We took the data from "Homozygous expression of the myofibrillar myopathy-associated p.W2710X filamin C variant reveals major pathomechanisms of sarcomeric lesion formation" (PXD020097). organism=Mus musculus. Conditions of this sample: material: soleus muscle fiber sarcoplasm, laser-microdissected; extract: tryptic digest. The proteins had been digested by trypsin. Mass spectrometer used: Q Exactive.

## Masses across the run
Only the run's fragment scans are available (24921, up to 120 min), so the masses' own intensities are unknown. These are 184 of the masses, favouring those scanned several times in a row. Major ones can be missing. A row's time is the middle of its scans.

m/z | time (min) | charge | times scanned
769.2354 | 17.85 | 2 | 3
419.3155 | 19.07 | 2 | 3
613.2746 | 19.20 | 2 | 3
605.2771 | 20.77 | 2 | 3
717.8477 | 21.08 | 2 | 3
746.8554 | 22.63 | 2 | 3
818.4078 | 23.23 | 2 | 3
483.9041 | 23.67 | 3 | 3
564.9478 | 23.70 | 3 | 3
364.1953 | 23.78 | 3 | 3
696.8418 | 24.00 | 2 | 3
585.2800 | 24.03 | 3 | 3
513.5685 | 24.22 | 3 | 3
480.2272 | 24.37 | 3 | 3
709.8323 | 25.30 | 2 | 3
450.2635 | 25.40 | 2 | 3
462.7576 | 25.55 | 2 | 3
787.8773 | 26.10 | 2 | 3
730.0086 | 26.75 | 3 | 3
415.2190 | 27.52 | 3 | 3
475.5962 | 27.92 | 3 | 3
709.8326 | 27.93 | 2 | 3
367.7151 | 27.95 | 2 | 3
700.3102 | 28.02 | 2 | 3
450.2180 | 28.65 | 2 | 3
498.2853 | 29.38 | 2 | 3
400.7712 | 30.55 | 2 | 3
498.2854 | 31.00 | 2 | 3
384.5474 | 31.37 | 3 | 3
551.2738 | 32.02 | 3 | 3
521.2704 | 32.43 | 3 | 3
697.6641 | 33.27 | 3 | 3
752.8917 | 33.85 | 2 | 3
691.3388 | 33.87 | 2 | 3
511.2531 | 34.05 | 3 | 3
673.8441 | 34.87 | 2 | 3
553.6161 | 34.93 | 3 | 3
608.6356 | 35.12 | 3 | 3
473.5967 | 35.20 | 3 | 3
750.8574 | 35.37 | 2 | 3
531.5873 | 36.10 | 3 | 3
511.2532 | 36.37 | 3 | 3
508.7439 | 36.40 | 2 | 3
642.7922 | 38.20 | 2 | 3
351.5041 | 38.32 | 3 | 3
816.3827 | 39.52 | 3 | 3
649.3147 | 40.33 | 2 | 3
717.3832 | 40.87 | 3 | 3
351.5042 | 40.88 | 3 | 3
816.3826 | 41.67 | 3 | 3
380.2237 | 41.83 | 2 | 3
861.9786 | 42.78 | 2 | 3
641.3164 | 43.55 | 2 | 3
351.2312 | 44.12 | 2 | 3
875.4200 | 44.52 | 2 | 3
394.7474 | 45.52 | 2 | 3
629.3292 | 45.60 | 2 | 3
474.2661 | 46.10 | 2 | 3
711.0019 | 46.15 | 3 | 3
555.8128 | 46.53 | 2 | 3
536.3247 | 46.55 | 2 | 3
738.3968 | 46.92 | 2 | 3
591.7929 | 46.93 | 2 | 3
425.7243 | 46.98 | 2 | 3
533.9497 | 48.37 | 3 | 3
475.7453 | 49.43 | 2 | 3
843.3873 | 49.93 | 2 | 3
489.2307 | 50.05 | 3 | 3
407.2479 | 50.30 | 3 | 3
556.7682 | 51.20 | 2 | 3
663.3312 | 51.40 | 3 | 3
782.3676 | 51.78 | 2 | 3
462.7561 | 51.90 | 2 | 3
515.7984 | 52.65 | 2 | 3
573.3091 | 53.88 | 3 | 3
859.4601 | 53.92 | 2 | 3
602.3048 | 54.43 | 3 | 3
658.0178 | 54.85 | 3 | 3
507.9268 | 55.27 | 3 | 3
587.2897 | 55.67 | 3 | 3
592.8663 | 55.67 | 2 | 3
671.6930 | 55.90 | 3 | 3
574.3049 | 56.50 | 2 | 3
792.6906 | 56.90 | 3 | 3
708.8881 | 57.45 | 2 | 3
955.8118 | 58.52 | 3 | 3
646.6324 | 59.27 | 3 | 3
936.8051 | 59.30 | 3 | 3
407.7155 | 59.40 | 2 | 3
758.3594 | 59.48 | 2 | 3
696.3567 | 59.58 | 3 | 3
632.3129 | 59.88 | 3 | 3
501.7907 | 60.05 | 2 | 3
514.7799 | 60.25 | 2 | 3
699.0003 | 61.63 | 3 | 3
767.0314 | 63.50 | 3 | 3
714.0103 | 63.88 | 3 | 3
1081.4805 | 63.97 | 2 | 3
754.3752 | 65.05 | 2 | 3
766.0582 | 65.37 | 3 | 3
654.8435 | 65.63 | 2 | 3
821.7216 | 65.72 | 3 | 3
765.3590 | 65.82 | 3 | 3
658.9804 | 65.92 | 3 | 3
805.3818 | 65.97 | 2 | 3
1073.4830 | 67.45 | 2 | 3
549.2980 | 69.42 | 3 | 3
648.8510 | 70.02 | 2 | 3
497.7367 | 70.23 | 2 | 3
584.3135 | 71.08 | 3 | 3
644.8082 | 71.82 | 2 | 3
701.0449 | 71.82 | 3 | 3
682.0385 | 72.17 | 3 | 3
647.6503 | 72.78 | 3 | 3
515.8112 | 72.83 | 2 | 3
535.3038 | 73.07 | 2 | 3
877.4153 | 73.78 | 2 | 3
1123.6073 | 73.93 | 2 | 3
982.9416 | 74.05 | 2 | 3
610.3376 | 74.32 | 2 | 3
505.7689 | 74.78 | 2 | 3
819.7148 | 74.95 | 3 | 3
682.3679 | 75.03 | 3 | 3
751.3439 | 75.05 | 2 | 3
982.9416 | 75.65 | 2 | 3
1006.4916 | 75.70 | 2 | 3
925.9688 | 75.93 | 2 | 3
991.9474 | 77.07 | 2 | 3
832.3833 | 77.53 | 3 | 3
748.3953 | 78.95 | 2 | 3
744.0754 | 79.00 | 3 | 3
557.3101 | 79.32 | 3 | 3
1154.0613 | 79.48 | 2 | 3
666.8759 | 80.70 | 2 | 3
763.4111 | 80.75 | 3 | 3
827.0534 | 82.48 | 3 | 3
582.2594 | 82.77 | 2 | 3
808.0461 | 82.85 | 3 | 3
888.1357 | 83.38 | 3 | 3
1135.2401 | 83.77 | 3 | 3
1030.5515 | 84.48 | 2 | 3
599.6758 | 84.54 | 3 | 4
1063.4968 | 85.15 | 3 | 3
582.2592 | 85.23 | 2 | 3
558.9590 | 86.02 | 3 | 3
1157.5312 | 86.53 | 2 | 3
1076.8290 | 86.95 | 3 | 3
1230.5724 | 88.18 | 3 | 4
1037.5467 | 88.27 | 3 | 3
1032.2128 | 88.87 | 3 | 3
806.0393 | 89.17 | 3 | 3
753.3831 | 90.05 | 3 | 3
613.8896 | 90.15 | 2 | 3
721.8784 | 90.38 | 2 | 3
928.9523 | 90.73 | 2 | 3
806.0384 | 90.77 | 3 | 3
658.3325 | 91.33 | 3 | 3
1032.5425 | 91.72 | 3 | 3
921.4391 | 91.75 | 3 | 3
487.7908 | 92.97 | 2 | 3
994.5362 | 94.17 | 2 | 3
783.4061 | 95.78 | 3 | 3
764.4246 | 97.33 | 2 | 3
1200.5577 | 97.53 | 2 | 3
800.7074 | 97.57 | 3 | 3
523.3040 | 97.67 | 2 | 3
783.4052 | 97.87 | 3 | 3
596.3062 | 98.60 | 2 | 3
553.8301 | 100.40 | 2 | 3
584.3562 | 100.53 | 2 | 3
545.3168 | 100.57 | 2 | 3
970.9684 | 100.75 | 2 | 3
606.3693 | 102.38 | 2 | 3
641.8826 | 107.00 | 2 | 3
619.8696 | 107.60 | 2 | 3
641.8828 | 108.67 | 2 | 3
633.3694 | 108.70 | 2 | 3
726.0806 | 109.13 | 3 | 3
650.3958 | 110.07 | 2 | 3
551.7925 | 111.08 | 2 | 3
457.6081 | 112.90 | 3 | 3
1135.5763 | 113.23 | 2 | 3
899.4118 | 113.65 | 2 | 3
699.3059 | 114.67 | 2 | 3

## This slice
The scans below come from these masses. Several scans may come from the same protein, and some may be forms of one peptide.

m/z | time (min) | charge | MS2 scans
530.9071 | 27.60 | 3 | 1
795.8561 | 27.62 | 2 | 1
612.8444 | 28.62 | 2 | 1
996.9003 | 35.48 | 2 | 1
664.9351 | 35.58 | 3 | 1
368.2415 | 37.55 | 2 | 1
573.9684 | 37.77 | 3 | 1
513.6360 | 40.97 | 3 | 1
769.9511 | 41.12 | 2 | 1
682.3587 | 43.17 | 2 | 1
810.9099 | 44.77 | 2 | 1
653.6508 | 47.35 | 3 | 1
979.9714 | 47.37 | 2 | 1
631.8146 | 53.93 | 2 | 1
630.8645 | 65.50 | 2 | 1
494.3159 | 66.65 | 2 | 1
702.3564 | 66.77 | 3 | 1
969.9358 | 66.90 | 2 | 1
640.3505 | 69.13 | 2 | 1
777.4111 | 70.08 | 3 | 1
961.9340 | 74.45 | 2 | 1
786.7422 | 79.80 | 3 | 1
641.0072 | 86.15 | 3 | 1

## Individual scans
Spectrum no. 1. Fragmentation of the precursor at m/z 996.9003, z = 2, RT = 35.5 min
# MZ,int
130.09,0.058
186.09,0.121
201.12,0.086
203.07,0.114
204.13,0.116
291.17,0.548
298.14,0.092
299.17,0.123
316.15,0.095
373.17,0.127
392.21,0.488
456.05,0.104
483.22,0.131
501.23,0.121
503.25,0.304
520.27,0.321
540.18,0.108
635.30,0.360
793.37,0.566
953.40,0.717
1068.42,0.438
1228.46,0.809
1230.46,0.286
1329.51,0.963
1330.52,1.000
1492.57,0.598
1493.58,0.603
Suggested sequence: SDIGQYTC[Carbamidomethyl]DC[Carbamidomethyl]GTDQTSGK 0.99
Source protein: Titin (Ttn, A2ASS6)
Fragment assignments: [(204.13, "y2"), (291.17, "y3"), (392.21, "y4"), (520.27, "y5"), (635.30, "y6"), (793.37, "y8"), (953.40, "y9"), (1068.42, "y10"), (1228.46, "y11"), (1329.51, "y12"), (1492.57, "y13"), (203.07, "b2"), (316.15, "b3"), (373.17, "b4"), (501.23, "b5"), (130.09, "y1-NH3"), (503.25, "y5-NH3"), (298.14, "b3-H2O"), (483.22, "b5-H2O"), (186.09, "int. GQ"), (299.17, "int. IGQ"), (540.18, "int. YTC[Carbamidomethyl]D"), (1330.52, "y12 isotope"), (1493.58, "y13 isotope")]

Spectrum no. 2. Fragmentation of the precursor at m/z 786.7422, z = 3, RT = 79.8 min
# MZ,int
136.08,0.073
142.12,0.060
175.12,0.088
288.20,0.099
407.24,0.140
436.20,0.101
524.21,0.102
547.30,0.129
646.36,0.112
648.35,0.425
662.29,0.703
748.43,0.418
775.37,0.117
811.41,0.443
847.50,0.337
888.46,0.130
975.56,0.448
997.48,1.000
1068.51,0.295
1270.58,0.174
Suggested sequence: K[Formyl]LHIIDVQLSDAGEYTC[Carbamidomethyl]VLR 0.65; alternatively [Formyl]-KLHIIDVQLSDAGEYTC[Carbamidomethyl]VLR 0.25
The site of the modification is ambiguous.
Source protein: Titin (Ttn, A2ASS6)
Fragment assignments for the first candidate: [(175.12, "y1"), (288.20, "y2"), (547.30, "y4"), (648.35, "y5"), (811.41, "y6"), (997.48, "y8"), (1068.51, "y9"), (1270.58, "y11"), (407.24, "b3"), (748.43, "b6"), (847.50, "b7"), (975.56, "b8"), (136.08, "Imm-Y")]

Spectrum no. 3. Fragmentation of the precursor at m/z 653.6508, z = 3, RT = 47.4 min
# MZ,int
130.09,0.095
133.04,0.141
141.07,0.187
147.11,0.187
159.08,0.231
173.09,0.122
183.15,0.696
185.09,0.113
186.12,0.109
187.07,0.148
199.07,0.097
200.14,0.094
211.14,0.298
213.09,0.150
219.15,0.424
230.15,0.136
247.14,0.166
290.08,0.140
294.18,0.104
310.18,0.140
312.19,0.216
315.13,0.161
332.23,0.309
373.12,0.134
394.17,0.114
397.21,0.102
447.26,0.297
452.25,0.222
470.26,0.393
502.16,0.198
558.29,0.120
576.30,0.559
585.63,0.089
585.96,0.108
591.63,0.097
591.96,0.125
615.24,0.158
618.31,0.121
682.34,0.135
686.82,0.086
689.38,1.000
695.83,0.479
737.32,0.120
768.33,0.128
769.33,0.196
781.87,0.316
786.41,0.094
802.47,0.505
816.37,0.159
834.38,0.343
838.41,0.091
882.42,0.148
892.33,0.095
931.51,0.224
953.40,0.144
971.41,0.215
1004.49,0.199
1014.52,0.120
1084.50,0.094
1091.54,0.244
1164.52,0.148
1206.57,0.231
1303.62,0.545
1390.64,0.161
Suggested sequence: GEPLTASPDC[Carbamidomethyl]EIIEDGKK 0.99
Source protein: Titin (Ttn, A2ASS6)
Fragment assignments: [(147.11, "y1"), (332.23, "y3"), (447.26, "y4"), (576.30, "y5"), (689.38, "y6"), (802.47, "y7"), (931.51, "y8"), (1091.54, "y9"), (1206.57, "y10"), (1303.62, "y11"), (1390.64, "y12"), (695.83, "y12 2+"), (781.87, "y14 2+"), (838.41, "y15 2+"), (591.63, "y16 3+"), (187.07, "b2"), (397.21, "b4"), (130.09, "y1-NH3"), (558.29, "y5-H2O"), (686.82, "y12-H2O 2+"), (159.08, "a2"), (173.09, "int. TA"), (183.15, "int. PL-CO"), (185.09, "int. SP"), (186.12, "int. GK"), (211.14, "int. PL"), (213.09, "int. PD"), (290.08, "int. C[Carbamidomethyl]E"), (294.18, "int. PLT-H2O"), (312.19, "int. PLT"), (373.12, "int. PDC[Carbamidomethyl]"), (470.26, "int. PLTAS"), (502.16, "int. PDC[Carbamidomethyl]E"), (615.24, "int. PDC[Carbamidomethyl]EI"), (133.04, "Imm-C(cam)"), (591.96, "y16 3+ isotope")]

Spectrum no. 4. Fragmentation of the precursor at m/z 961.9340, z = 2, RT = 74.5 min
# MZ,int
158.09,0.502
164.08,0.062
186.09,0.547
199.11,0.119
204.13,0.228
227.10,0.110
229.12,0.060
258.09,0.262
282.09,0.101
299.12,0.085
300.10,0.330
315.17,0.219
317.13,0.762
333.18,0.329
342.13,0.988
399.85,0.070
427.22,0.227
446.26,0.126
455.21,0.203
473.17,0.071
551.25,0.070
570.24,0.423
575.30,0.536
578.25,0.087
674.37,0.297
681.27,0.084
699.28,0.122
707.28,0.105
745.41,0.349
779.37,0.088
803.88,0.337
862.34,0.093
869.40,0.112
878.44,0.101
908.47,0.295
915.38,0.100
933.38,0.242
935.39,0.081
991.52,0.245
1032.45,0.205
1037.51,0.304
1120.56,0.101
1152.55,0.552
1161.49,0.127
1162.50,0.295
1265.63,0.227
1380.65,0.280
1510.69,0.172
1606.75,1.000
Suggested sequence: NAMPEDIDEYAVEIEGK 0.99
Source protein: Titin (Ttn, A2ASS6)
Fragment assignments: [(204.13, "y2"), (333.18, "y3"), (446.26, "y4"), (575.30, "y5"), (674.37, "y6"), (745.41, "y7"), (908.47, "y8"), (1037.51, "y9"), (1152.55, "y10"), (1265.63, "y11"), (1380.65, "y12"), (1606.75, "y14"), (803.88, "y14 2+"), (869.40, "y15 2+"), (186.09, "b2"), (317.13, "b3"), (315.17, "y3-H2O"), (299.12, "b3-H2O"), (300.10, "b3-NH3"), (158.09, "a2"), (199.11, "int. PE-CO"), (227.10, "int. PE"), (229.12, "int. DI"), (342.13, "int. PED"), (455.21, "int. PEDI"), (473.17, "int. MPED"), (570.24, "int. PEDID"), (699.28, "int. PEDIDE")]

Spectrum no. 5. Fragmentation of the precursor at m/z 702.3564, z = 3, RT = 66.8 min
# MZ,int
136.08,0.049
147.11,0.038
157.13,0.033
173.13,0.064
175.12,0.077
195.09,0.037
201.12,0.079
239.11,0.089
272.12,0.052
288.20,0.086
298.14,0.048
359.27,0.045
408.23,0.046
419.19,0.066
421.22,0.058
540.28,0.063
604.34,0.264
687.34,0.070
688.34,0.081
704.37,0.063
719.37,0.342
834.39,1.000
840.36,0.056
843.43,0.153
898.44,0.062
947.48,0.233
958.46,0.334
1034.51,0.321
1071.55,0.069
Suggested sequence: THSITFK[Formyl]DLSIDDTSQIR 0.90
Source protein: Titin (Ttn, A2ASS6)
Fragment assignments: [(175.12, "y1"), (288.20, "y2"), (604.34, "y5"), (719.37, "y6"), (834.39, "y7"), (947.48, "y8"), (1034.51, "y9"), (239.11, "b2"), (540.28, "b5"), (687.34, "b6"), (843.43, "b7"), (958.46, "b8"), (1071.55, "b9"), (421.22, "b4-H2O"), (173.13, "int. SI-CO"), (201.12, "int. SI"), (272.12, "int. K[Formyl]D"), (419.19, "int. FK[Formyl]D")]

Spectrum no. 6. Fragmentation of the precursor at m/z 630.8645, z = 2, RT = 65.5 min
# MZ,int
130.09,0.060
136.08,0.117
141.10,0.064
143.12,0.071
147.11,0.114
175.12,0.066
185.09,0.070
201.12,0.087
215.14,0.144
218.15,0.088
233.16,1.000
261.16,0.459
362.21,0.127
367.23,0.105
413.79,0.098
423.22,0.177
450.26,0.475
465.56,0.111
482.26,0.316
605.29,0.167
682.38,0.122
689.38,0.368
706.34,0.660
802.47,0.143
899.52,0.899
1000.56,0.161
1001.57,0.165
Suggested sequence: FLTPLK[Formyl]DVTAK 0.90
Source protein: Titin (Ttn, A2ASS6)
Fragment assignments: [(147.11, "y1"), (218.15, "y2"), (689.38, "y6"), (802.47, "y7"), (899.52, "y8"), (450.26, "y8 2+"), (1000.56, "y9"), (261.16, "b2"), (362.21, "b3"), (130.09, "y1-NH3"), (201.12, "y2-NH3"), (233.16, "a2"), (215.14, "int. LT"), (367.23, "int. PLK[Formyl]"), (482.26, "int. PLK[Formyl]D"), (682.38, "int. PLK[Formyl]DVT"), (1001.57, "y9 isotope")]

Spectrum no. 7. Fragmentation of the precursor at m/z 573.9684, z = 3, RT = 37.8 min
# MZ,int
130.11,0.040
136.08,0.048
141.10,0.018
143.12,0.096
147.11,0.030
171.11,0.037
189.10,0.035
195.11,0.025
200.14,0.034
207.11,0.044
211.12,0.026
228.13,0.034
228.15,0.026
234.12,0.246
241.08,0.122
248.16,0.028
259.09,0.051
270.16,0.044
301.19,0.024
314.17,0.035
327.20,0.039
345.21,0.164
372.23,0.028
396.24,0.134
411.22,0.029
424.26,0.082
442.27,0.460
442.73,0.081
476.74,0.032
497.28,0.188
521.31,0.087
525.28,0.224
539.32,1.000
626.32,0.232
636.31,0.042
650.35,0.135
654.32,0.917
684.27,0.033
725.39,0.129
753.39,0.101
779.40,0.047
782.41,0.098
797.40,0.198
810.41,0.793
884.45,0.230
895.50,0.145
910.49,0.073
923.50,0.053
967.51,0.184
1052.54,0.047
Suggested sequence: RAPAEEVGIEEPPPTK 0.99
Source protein: Titin (Ttn, A2ASS6)
Fragment assignments: [(147.11, "y1"), (248.16, "y2"), (345.21, "y3"), (442.27, "y4"), (539.32, "y5"), (270.16, "y5 2+"), (797.40, "y7"), (910.49, "y8"), (967.51, "y9"), (228.15, "b2"), (396.24, "b4"), (525.28, "b5"), (654.32, "b6"), (753.39, "b7"), (810.41, "b8"), (923.50, "b9"), (1052.54, "b10"), (327.20, "y3-H2O"), (424.26, "y4-H2O"), (521.31, "y5-H2O"), (650.35, "y6-H2O"), (779.40, "y7-H2O"), (211.12, "b2-NH3"), (636.31, "b6-H2O"), (497.28, "a5"), (626.32, "a6"), (725.39, "a7"), (782.41, "a8"), (895.50, "a9"), (143.12, "int. GI-CO"), (171.11, "int. GI"), (195.11, "int. PP"), (241.08, "int. EE-H2O"), (259.09, "int. EE")]

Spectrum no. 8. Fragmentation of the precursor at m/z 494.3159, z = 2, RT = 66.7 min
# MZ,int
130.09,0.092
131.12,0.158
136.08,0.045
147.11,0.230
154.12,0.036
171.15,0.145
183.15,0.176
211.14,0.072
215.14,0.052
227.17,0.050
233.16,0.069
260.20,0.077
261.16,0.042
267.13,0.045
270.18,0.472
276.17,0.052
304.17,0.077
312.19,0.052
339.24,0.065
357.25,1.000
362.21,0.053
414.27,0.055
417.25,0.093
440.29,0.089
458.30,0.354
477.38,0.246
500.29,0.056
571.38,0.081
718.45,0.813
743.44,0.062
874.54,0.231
Suggested sequence: LK[Formyl]FLTPLK 0.90
Source protein: Titin (Ttn, A2ASS6) (or a close relative)
Fragment assignments: [(147.11, "y1"), (260.20, "y2"), (357.25, "y3"), (458.30, "y4"), (571.38, "y5"), (718.45, "y6"), (874.54, "y7"), (270.18, "b2"), (417.25, "b3"), (130.09, "y1-NH3"), (339.24, "y3-H2O"), (440.29, "y4-H2O"), (183.15, "int. PL-CO"), (211.14, "int. PL"), (215.14, "int. LT"), (233.16, "int. FL-CO"), (261.16, "int. FL"), (276.17, "int. K[Formyl]F-CO"), (304.17, "int. K[Formyl]F"), (312.19, "int. LTP"), (362.21, "int. FLT")]

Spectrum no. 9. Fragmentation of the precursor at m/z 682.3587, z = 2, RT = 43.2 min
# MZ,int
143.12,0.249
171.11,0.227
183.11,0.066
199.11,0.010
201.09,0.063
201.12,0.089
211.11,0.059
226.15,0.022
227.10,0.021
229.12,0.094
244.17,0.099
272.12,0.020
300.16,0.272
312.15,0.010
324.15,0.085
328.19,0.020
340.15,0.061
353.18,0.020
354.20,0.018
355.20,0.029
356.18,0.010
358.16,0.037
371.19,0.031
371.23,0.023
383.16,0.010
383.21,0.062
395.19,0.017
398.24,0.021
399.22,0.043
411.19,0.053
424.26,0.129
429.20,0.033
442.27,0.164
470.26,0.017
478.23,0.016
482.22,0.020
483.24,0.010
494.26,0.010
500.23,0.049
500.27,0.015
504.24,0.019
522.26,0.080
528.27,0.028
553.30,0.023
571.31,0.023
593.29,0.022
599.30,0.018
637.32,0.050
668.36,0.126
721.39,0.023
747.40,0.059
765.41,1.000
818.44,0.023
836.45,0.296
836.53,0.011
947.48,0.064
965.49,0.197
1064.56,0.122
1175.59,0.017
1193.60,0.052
Suggested sequence: AVEVEAPPEPTPK 0.99
Source protein: Titin (Ttn, A2ASS6)
Fragment assignments: [(244.17, "y2"), (442.27, "y4"), (571.31, "y5"), (668.36, "y6"), (765.41, "y7"), (383.21, "y7 2+"), (836.45, "y8"), (965.49, "y9"), (483.24, "y9 2+"), (1064.56, "y10"), (1193.60, "y11"), (171.11, "b2"), (300.16, "b3"), (399.22, "b4"), (528.27, "b5"), (599.30, "b6"), (226.15, "y2-H2O"), (328.19, "y3-NH3"), (424.26, "y4-H2O"), (553.30, "y5-H2O"), (747.40, "y7-H2O"), (818.44, "y8-H2O"), (947.48, "y9-H2O"), (1175.59, "y11-H2O"), (143.12, "a2"), (371.23, "a4"), (500.27, "a5"), (199.11, "int. PT"), (201.09, "int. EA"), (201.12, "int. VE-CO"), (211.11, "int. VE-H2O"), (227.10, "int. PE"), (229.12, "int. VE"), (324.15, "int. PPE"), (340.15, "int. EVE-H2O"), (358.16, "int. EVE"), (395.19, "int. EAPP"), (429.20, "int. EVEA"), (522.26, "int. PPEPT")]

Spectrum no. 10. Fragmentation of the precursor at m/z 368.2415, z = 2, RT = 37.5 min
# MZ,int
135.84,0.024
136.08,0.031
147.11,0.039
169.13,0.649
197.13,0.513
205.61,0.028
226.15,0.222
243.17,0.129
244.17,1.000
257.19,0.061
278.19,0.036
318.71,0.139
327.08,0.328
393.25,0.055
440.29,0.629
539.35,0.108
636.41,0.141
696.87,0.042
Suggested sequence: VPVPVPK 0.99
Source protein: Titin (Ttn, A2ASS6)
Fragment assignments: [(147.11, "y1"), (244.17, "y2"), (440.29, "y4"), (539.35, "y5"), (636.41, "y6"), (318.71, "y6 2+"), (197.13, "b2"), (393.25, "b4"), (226.15, "y2-H2O"), (278.19, "b3-H2O"), (169.13, "a2")]

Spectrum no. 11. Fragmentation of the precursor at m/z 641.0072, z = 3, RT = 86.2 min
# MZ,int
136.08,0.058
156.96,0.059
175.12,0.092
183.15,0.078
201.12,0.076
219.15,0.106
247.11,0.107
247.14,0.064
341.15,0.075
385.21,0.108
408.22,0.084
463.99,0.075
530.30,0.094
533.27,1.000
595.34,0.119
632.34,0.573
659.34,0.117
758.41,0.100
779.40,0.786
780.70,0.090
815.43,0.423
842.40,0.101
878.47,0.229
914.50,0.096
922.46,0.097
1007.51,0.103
Suggested sequence: [Formyl]-VEKPLYGVEVFVGETAR 0.85; alternatively other 0.15
Source protein: Titin (Ttn, A2ASS6)
Fragment assignments: [(175.12, "y1"), (533.27, "y5"), (632.34, "y6"), (779.40, "y7"), (878.47, "y8"), (1007.51, "y9"), (385.21, "b3"), (595.34, "b5"), (758.41, "b6"), (815.43, "b7"), (408.22, "b7 2+"), (914.50, "b8"), (219.15, "int. VF-CO"), (247.14, "int. VF"), (530.30, "int. PLYGV"), (659.34, "int. PLYGVE"), (136.08, "Imm-Y")]

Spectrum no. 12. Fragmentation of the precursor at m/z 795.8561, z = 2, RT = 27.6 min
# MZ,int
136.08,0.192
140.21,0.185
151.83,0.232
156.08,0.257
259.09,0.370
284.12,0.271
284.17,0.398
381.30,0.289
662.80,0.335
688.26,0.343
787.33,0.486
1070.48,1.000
Suggested sequence: EEYVHEEEYVHK 0.90
Source protein: Titin (Ttn, A2ASS6)
Fragment assignments: [(284.17, "y2"), (1070.48, "y8"), (259.09, "b2"), (787.33, "b6"), (136.08, "Imm-Y")]

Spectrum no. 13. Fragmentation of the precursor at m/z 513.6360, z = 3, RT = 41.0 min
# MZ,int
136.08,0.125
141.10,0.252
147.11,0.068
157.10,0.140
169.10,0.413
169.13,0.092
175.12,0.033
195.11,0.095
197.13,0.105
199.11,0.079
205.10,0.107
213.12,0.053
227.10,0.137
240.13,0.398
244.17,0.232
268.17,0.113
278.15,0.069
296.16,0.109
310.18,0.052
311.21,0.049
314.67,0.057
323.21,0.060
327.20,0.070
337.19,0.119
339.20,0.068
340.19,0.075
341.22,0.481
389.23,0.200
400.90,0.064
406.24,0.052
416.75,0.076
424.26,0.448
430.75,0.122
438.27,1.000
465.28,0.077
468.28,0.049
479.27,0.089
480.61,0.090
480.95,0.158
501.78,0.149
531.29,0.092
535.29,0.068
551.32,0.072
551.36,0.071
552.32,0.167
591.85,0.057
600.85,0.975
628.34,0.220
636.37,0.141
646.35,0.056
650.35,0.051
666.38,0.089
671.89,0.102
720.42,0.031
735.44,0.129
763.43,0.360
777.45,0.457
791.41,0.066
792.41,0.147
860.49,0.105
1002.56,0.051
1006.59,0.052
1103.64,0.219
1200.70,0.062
Suggested sequence: VPAAPPTKPEIPPPK 0.99
Source protein: Titin (Ttn, A2ASS6)
Fragment assignments: [(147.11, "y1"), (244.17, "y2"), (341.22, "y3"), (438.27, "y4"), (551.36, "y5"), (777.45, "y7"), (389.23, "y7 2+"), (1006.59, "y9"), (1103.64, "y10"), (552.32, "y10 2+"), (1200.70, "y11"), (600.85, "y11 2+"), (636.37, "y12 2+"), (671.89, "y13 2+"), (720.42, "y14 2+"), (480.61, "y14 3+"), (197.13, "b2"), (268.17, "b3"), (339.20, "b4"), (551.32, "b11 2+"), (323.21, "y3-H2O"), (591.85, "y11-H2O 2+"), (169.13, "a2"), (311.21, "a4"), (141.10, "int. PA-CO"), (169.10, "int. PA"), (195.11, "int. PP"), (199.11, "int. PT"), (227.10, "int. PE"), (240.13, "int. PAA"), (278.15, "int. PPT-H2O"), (296.16, "int. PPT"), (327.20, "int. PTK"), (337.19, "int. PAAP"), (340.19, "int. PEI"), (424.26, "int. PPTK"), (468.28, "int. KPEI"), (535.29, "int. PAAPPT"), (650.35, "int. PPTKPE"), (666.38, "int. PTKPEI")]

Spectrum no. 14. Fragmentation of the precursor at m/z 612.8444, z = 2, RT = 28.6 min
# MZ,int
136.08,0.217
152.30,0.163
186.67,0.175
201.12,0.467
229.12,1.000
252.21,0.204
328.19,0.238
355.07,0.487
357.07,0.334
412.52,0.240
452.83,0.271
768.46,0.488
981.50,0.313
Suggested sequence: VEVEPAKVPEK 0.90
Source protein: Titin (Ttn, A2ASS6)
Fragment assignments: [(768.46, "y7"), (229.12, "b2"), (328.19, "b3"), (201.12, "a2")]

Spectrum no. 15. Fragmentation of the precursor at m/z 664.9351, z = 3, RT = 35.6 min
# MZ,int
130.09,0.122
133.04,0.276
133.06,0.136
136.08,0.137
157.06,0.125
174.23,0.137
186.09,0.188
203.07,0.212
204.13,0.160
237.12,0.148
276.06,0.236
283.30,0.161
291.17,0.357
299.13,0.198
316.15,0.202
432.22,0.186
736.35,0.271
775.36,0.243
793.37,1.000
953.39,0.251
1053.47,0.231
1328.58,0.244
The same neutral mass as scan 1, at another charge and at about the same time. Recurring here: scan 1's b2, b3, y2, y3, y8 and y9.
Suggested sequence: SDIGQYTC[Carbamidomethyl]DC[Carbamidomethyl]GTDQTSGK 0.90
Source protein: Titin (Ttn, A2ASS6)
Fragment assignments: [(204.13, "y2"), (291.17, "y3"), (736.35, "y7"), (793.37, "y8"), (953.39, "y9"), (203.07, "b2"), (316.15, "b3"), (130.09, "y1-NH3"), (775.36, "y8-H2O"), (186.09, "int. GQ"), (276.06, "int. C[Carbamidomethyl]D"), (133.04, "Imm-C(cam)"), (136.08, "Imm-Y")]

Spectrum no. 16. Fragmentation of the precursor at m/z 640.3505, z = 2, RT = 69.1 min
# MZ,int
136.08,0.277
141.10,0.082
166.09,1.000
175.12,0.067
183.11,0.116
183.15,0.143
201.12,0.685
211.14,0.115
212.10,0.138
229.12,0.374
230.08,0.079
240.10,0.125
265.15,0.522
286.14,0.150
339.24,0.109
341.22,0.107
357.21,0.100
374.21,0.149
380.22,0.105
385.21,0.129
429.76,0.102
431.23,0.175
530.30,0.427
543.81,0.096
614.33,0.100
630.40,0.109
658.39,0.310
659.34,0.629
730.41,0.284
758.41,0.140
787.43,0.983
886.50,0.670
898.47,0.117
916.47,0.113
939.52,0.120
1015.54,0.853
Suggested sequence: VEKPLYGVEVF 0.99
Source protein: Titin (Ttn, A2ASS6)
Fragment assignments: [(166.09, "y1"), (265.15, "y2"), (229.12, "b2"), (357.21, "b3"), (730.41, "b6"), (787.43, "b7"), (886.50, "b8"), (1015.54, "b9"), (201.12, "a2"), (183.15, "int. PL-CO"), (211.14, "int. PL"), (286.14, "int. GVE"), (339.24, "int. KPL"), (374.21, "int. PLY"), (385.21, "int. GVEV"), (431.23, "int. PLYG"), (530.30, "int. PLYGV"), (659.34, "int. PLYGVE"), (136.08, "Imm-Y")]

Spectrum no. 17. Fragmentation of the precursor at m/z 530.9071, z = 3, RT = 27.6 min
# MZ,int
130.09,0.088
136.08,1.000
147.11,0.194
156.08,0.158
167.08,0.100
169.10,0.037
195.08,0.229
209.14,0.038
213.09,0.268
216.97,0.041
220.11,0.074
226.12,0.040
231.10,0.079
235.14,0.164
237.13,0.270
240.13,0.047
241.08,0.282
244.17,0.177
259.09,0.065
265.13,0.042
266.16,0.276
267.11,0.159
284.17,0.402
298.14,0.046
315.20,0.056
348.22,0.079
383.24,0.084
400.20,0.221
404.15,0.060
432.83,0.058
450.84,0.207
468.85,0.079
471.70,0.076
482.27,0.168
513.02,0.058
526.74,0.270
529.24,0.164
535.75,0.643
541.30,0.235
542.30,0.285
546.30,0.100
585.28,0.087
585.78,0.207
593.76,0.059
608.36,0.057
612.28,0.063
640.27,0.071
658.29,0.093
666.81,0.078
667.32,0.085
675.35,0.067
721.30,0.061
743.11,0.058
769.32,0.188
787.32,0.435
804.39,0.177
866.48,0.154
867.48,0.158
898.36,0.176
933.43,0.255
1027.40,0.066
The same neutral mass as scan 12, in a different charge state and at about the same time. Shared peaks include scan 12's b2, b6 and y2.
Suggested sequence: EEYVHEEEYVHK 0.99
Source protein: Titin (Ttn, A2ASS6)
Fragment assignments: [(147.11, "y1"), (284.17, "y2"), (383.24, "y3"), (546.30, "y4"), (675.35, "y5"), (804.39, "y6"), (933.43, "y7"), (535.75, "y8 2+"), (585.28, "y9 2+"), (666.81, "y10 2+"), (259.09, "b2"), (658.29, "b5"), (787.32, "b6"), (130.09, "y1-NH3"), (266.16, "y2-H2O"), (526.74, "y8-H2O 2+"), (241.08, "b2-H2O"), (404.15, "b3-H2O"), (640.27, "b5-H2O"), (769.32, "b6-H2O"), (898.36, "b7-H2O"), (1027.40, "b8-H2O"), (231.10, "a2"), (209.14, "int. VH-CO"), (237.13, "int. VH"), (267.11, "int. HE"), (400.20, "int. YVH"), (529.24, "int. EYVH"), (136.08, "Imm-Y"), (667.32, "y10 2+ isotope")]

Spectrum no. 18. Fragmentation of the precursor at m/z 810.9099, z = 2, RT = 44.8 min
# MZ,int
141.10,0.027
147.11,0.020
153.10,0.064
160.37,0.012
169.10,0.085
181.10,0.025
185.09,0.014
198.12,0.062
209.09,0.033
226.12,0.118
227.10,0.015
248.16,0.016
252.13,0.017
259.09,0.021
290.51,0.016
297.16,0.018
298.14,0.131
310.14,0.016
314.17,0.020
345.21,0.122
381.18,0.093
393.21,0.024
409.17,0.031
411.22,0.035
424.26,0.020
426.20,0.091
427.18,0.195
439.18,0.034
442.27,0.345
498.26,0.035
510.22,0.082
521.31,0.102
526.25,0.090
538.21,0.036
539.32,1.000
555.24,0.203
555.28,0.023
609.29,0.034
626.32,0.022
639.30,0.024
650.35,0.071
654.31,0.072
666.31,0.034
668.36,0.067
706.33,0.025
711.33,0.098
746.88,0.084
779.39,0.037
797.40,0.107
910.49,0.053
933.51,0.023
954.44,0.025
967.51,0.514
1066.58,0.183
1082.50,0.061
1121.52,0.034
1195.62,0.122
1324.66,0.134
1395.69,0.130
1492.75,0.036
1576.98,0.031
Against scan 7, this peptide measures about 99.08 Da lighter. The peaks in common include that scan's y1, y2, y3, y4, y5, y7, y8 and y9. Moved by the same mass: scan 7's b4 to 297.16 (b3 here), b5 to 426.20 (b4 here), b6 to 555.24 (b5 here), b7 to 654.31 (b6 here), b8 to 711.33 (b7 here).
Suggested sequence: [Carbamidomethyl]-APAEEVGIEEPPPTK 0.80; alternatively other 0.20
Source protein: Titin (Ttn, A2ASS6), if the peptide is right
Fragment assignments: [(147.11, "y1"), (248.16, "y2"), (345.21, "y3"), (442.27, "y4"), (539.32, "y5"), (668.36, "y6"), (797.40, "y7"), (910.49, "y8"), (967.51, "y9"), (1066.58, "y10"), (1195.62, "y11"), (1324.66, "y12"), (1395.69, "y13"), (1492.75, "y14"), (746.88, "y14 2+"), (226.12, "b2"), (297.16, "b3"), (426.20, "b4"), (555.24, "b5"), (654.31, "b6"), (711.33, "b7"), (1082.50, "b10"), (424.26, "y4-H2O"), (521.31, "y5-H2O"), (650.35, "y6-H2O"), (779.39, "y7-H2O"), (198.12, "a2"), (626.32, "a6"), (141.10, "int. PA-CO"), (169.10, "int. PA"), (209.09, "int. EP-H2O"), (227.10, "int. EP"), (259.09, "int. EE"), (298.14, "int. PAE"), (393.21, "int. PPPT"), (427.18, "int. PAEE"), (526.25, "int. PAEEV")]

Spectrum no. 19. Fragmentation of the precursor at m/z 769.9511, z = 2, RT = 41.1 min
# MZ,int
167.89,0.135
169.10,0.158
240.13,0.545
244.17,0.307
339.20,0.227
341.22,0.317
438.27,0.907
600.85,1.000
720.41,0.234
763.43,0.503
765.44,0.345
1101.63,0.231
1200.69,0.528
Same neutral mass as scan 13, at another charge and at about the same time. Shared peaks include that scan's b4, y2, y3, y4, y11, y11 2+ and y14 2+.
Suggested sequence: VPAAPPTKPEIPPPK 0.90
Source protein: Titin (Ttn, A2ASS6)
Fragment assignments: [(244.17, "y2"), (341.22, "y3"), (438.27, "y4"), (1200.69, "y11"), (600.85, "y11 2+"), (720.41, "y14 2+"), (339.20, "b4"), (1101.63, "b11"), (169.10, "int. PA"), (240.13, "int. PAA")]

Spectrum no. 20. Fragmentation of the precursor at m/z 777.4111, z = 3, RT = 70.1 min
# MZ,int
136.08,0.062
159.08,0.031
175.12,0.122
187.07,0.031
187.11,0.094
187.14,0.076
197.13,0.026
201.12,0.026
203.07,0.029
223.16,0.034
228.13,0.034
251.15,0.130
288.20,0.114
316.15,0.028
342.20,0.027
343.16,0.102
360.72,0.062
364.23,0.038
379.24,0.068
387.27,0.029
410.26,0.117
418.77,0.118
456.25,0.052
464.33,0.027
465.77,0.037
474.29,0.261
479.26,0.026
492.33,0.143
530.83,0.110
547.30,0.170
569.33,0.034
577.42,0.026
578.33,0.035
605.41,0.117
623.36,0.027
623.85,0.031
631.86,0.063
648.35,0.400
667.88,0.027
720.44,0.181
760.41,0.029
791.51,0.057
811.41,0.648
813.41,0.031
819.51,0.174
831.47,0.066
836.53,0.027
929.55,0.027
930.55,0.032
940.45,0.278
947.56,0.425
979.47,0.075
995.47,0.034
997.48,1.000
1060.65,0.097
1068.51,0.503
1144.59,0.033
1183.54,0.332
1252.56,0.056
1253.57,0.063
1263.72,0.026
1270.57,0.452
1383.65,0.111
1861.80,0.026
Suggested sequence: KLHIIDVQLSDAGEYTC[Carbamidomethyl]VLR 0.99
Source protein: Titin (Ttn, A2ASS6)
Fragment assignments: [(175.12, "y1"), (288.20, "y2"), (387.27, "y3"), (547.30, "y4"), (648.35, "y5"), (811.41, "y6"), (940.45, "y7"), (997.48, "y8"), (1068.51, "y9"), (1183.54, "y10"), (1270.57, "y11"), (1383.65, "y12"), (379.24, "b3"), (492.33, "b4"), (605.41, "b5"), (720.44, "b6"), (360.72, "b6 2+"), (819.51, "b7"), (410.26, "b7 2+"), (947.56, "b8"), (474.29, "b8 2+"), (1060.65, "b9"), (530.83, "b9 2+"), (631.86, "b11 2+"), (760.41, "b14 2+"), (979.47, "y8-H2O"), (1252.56, "y11-H2O"), (929.55, "b8-H2O"), (930.55, "b8-NH3"), (465.77, "b8-NH3 2+"), (464.33, "a4"), (577.42, "a5"), (791.51, "a7"), (159.08, "int. DA-CO"), (187.07, "int. DA"), (201.12, "int. LS"), (203.07, "int. SD"), (223.16, "int. LH-CO"), (228.13, "int. VQ"), (251.15, "int. LH"), (316.15, "int. LSD"), (342.20, "int. IID"), (343.16, "int. DVQ"), (364.23, "int. LHI"), (456.25, "int. IDVQ"), (479.26, "int. HIID"), (136.08, "Imm-Y"), (1253.57, "y11-H2O isotope")]

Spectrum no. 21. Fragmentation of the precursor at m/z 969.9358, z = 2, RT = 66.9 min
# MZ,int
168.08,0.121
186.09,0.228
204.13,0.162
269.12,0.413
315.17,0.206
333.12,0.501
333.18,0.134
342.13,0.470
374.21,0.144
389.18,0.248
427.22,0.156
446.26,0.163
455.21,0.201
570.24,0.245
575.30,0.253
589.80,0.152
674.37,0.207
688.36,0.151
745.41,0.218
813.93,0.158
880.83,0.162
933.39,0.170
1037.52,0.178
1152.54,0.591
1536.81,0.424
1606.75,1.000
Relative to scan 4, this peptide measures about 16.00 Da heavier. Shared peaks include that scan's y3, y4, y5, y6, y7, y9, y10 and y14. Moved by the same mass: that scan's b3 to 333.12.
Suggested sequence: NAM[Oxidation]PEDIDEYAVEIEGK 0.99
Source protein: Titin (Ttn, A2ASS6)
Fragment assignments: [(204.13, "y2"), (333.18, "y3"), (446.26, "y4"), (575.30, "y5"), (674.37, "y6"), (745.41, "y7"), (1037.52, "y9"), (1152.54, "y10"), (1606.75, "y14"), (186.09, "b2"), (333.12, "b3"), (315.17, "y3-H2O"), (168.08, "b2-H2O"), (269.12, "b3-CH4SO"), (342.13, "int. PED"), (455.21, "int. PEDI"), (570.24, "int. PEDID")]

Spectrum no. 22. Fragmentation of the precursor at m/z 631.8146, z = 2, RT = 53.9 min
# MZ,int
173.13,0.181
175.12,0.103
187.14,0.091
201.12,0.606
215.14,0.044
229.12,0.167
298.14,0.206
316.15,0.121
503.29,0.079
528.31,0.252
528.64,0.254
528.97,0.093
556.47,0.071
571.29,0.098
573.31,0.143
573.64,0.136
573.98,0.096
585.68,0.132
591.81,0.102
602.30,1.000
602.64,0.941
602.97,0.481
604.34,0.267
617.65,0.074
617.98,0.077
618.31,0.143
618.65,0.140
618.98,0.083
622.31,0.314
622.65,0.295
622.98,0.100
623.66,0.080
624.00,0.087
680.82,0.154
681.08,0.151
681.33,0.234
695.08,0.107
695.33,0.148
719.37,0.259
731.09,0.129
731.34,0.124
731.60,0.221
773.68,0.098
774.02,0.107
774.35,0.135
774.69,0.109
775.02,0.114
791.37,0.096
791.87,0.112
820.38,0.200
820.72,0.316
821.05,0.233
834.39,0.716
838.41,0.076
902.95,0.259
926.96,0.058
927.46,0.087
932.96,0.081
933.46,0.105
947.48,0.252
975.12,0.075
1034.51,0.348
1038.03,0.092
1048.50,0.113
Against scan 5, this peptide measures about 842.43 Da lighter. The peaks in common include scan 5's y1, y5, y6, y7, y8 and y9. Moved by the same mass: scan 5's b9 to 229.12 (b2 here).
Suggested sequence: DLSIDDTSQIR 0.99
Source protein: Titin (Ttn, A2ASS6)
Fragment assignments: [(175.12, "y1"), (503.29, "y4"), (604.34, "y5"), (719.37, "y6"), (834.39, "y7"), (947.48, "y8"), (1034.51, "y9"), (229.12, "b2"), (316.15, "b3"), (298.14, "b3-H2O"), (201.12, "a2")]

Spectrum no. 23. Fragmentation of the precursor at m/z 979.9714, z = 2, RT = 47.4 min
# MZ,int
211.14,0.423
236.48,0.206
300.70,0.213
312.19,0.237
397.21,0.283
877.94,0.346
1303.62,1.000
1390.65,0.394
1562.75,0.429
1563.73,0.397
The same neutral mass as scan 3, at another charge and at about the same time. Recurring here: scan 3's b4, y11 and y12.
Suggested sequence: GEPLTASPDC[Carbamidomethyl]EIIEDGKK 0.60; alternatively other 0.40
Source protein: Titin (Ttn, A2ASS6), if the peptide is right
Fragment assignments: [(1303.62, "y11"), (1390.65, "y12"), (1562.75, "y14"), (397.21, "b4"), (877.94, "y16-H2O 2+"), (211.14, "int. PL"), (312.19, "int. PLT")]

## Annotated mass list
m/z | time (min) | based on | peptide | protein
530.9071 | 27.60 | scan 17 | EEYVHEEEYVHK | Ttn
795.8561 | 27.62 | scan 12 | EEYVHEEEYVHK | Ttn
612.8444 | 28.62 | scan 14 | VEVEPAKVPEK | Ttn
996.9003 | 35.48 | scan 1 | SDIGQYTC[Carbamidomethyl]DC[Carbamidomethyl]GTDQTSGK | Ttn
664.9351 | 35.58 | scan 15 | SDIGQYTC[Carbamidomethyl]DC[Carbamidomethyl]GTDQTSGK | Ttn
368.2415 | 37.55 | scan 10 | VPVPVPK | Ttn
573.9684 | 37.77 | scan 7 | RAPAEEVGIEEPPPTK | Ttn
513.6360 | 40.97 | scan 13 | VPAAPPTKPEIPPPK | Ttn
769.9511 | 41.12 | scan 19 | VPAAPPTKPEIPPPK | Ttn
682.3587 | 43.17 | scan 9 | AVEVEAPPEPTPK | Ttn
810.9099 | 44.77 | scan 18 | [Carbamidomethyl]-APAEEVGIEEPPPTK (uncertain) | Ttn, if the peptide is right
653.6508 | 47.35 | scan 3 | GEPLTASPDC[Carbamidomethyl]EIIEDGKK | Ttn
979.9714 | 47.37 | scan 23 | GEPLTASPDC[Carbamidomethyl]EIIEDGKK (uncertain) | Ttn, if the peptide is right
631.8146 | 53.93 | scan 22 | DLSIDDTSQIR | Ttn
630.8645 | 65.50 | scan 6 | FLTPLK[Formyl]DVTAK | Ttn
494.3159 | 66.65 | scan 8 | LK[Formyl]FLTPLK | Ttn (or a close relative)
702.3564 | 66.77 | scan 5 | THSITFK[Formyl]DLSIDDTSQIR | Ttn
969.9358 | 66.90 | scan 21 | NAM[Oxidation]PEDIDEYAVEIEGK | Ttn
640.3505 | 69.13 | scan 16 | VEKPLYGVEVF | Ttn
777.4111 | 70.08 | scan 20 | KLHIIDVQLSDAGEYTC[Carbamidomethyl]VLR | Ttn
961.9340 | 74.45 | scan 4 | NAMPEDIDEYAVEIEGK | Ttn
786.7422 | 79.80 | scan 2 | K[Formyl]LHIIDVQLSDAGEYTC[Carbamidomethyl]VLR (site uncertain) | Ttn
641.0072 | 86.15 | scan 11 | [Formyl]-VEKPLYGVEVFVGETAR | Ttn

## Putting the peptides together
- Scans 1, 2, 3, 4, 5, 6, 7, 8, 9, 10, 11, 12, 13, 14, 15, 16, 17, 19, 20, 21 and 22: 16 peptides of Titin (Ttn, A2ASS6). These scans cover residues 10425-10435, 10493-10508, 10800-10811, 11099-11105, 11885-11899, 12775-12787, 12963-12982, 13157-13173, 13542-13558, 13576-13593, 13718-13730, 13771-13788 and 13871-13888 of its 35213 residues. 1 of the peptides could also come from a close relative. Scans 18 and 23 may belong here too.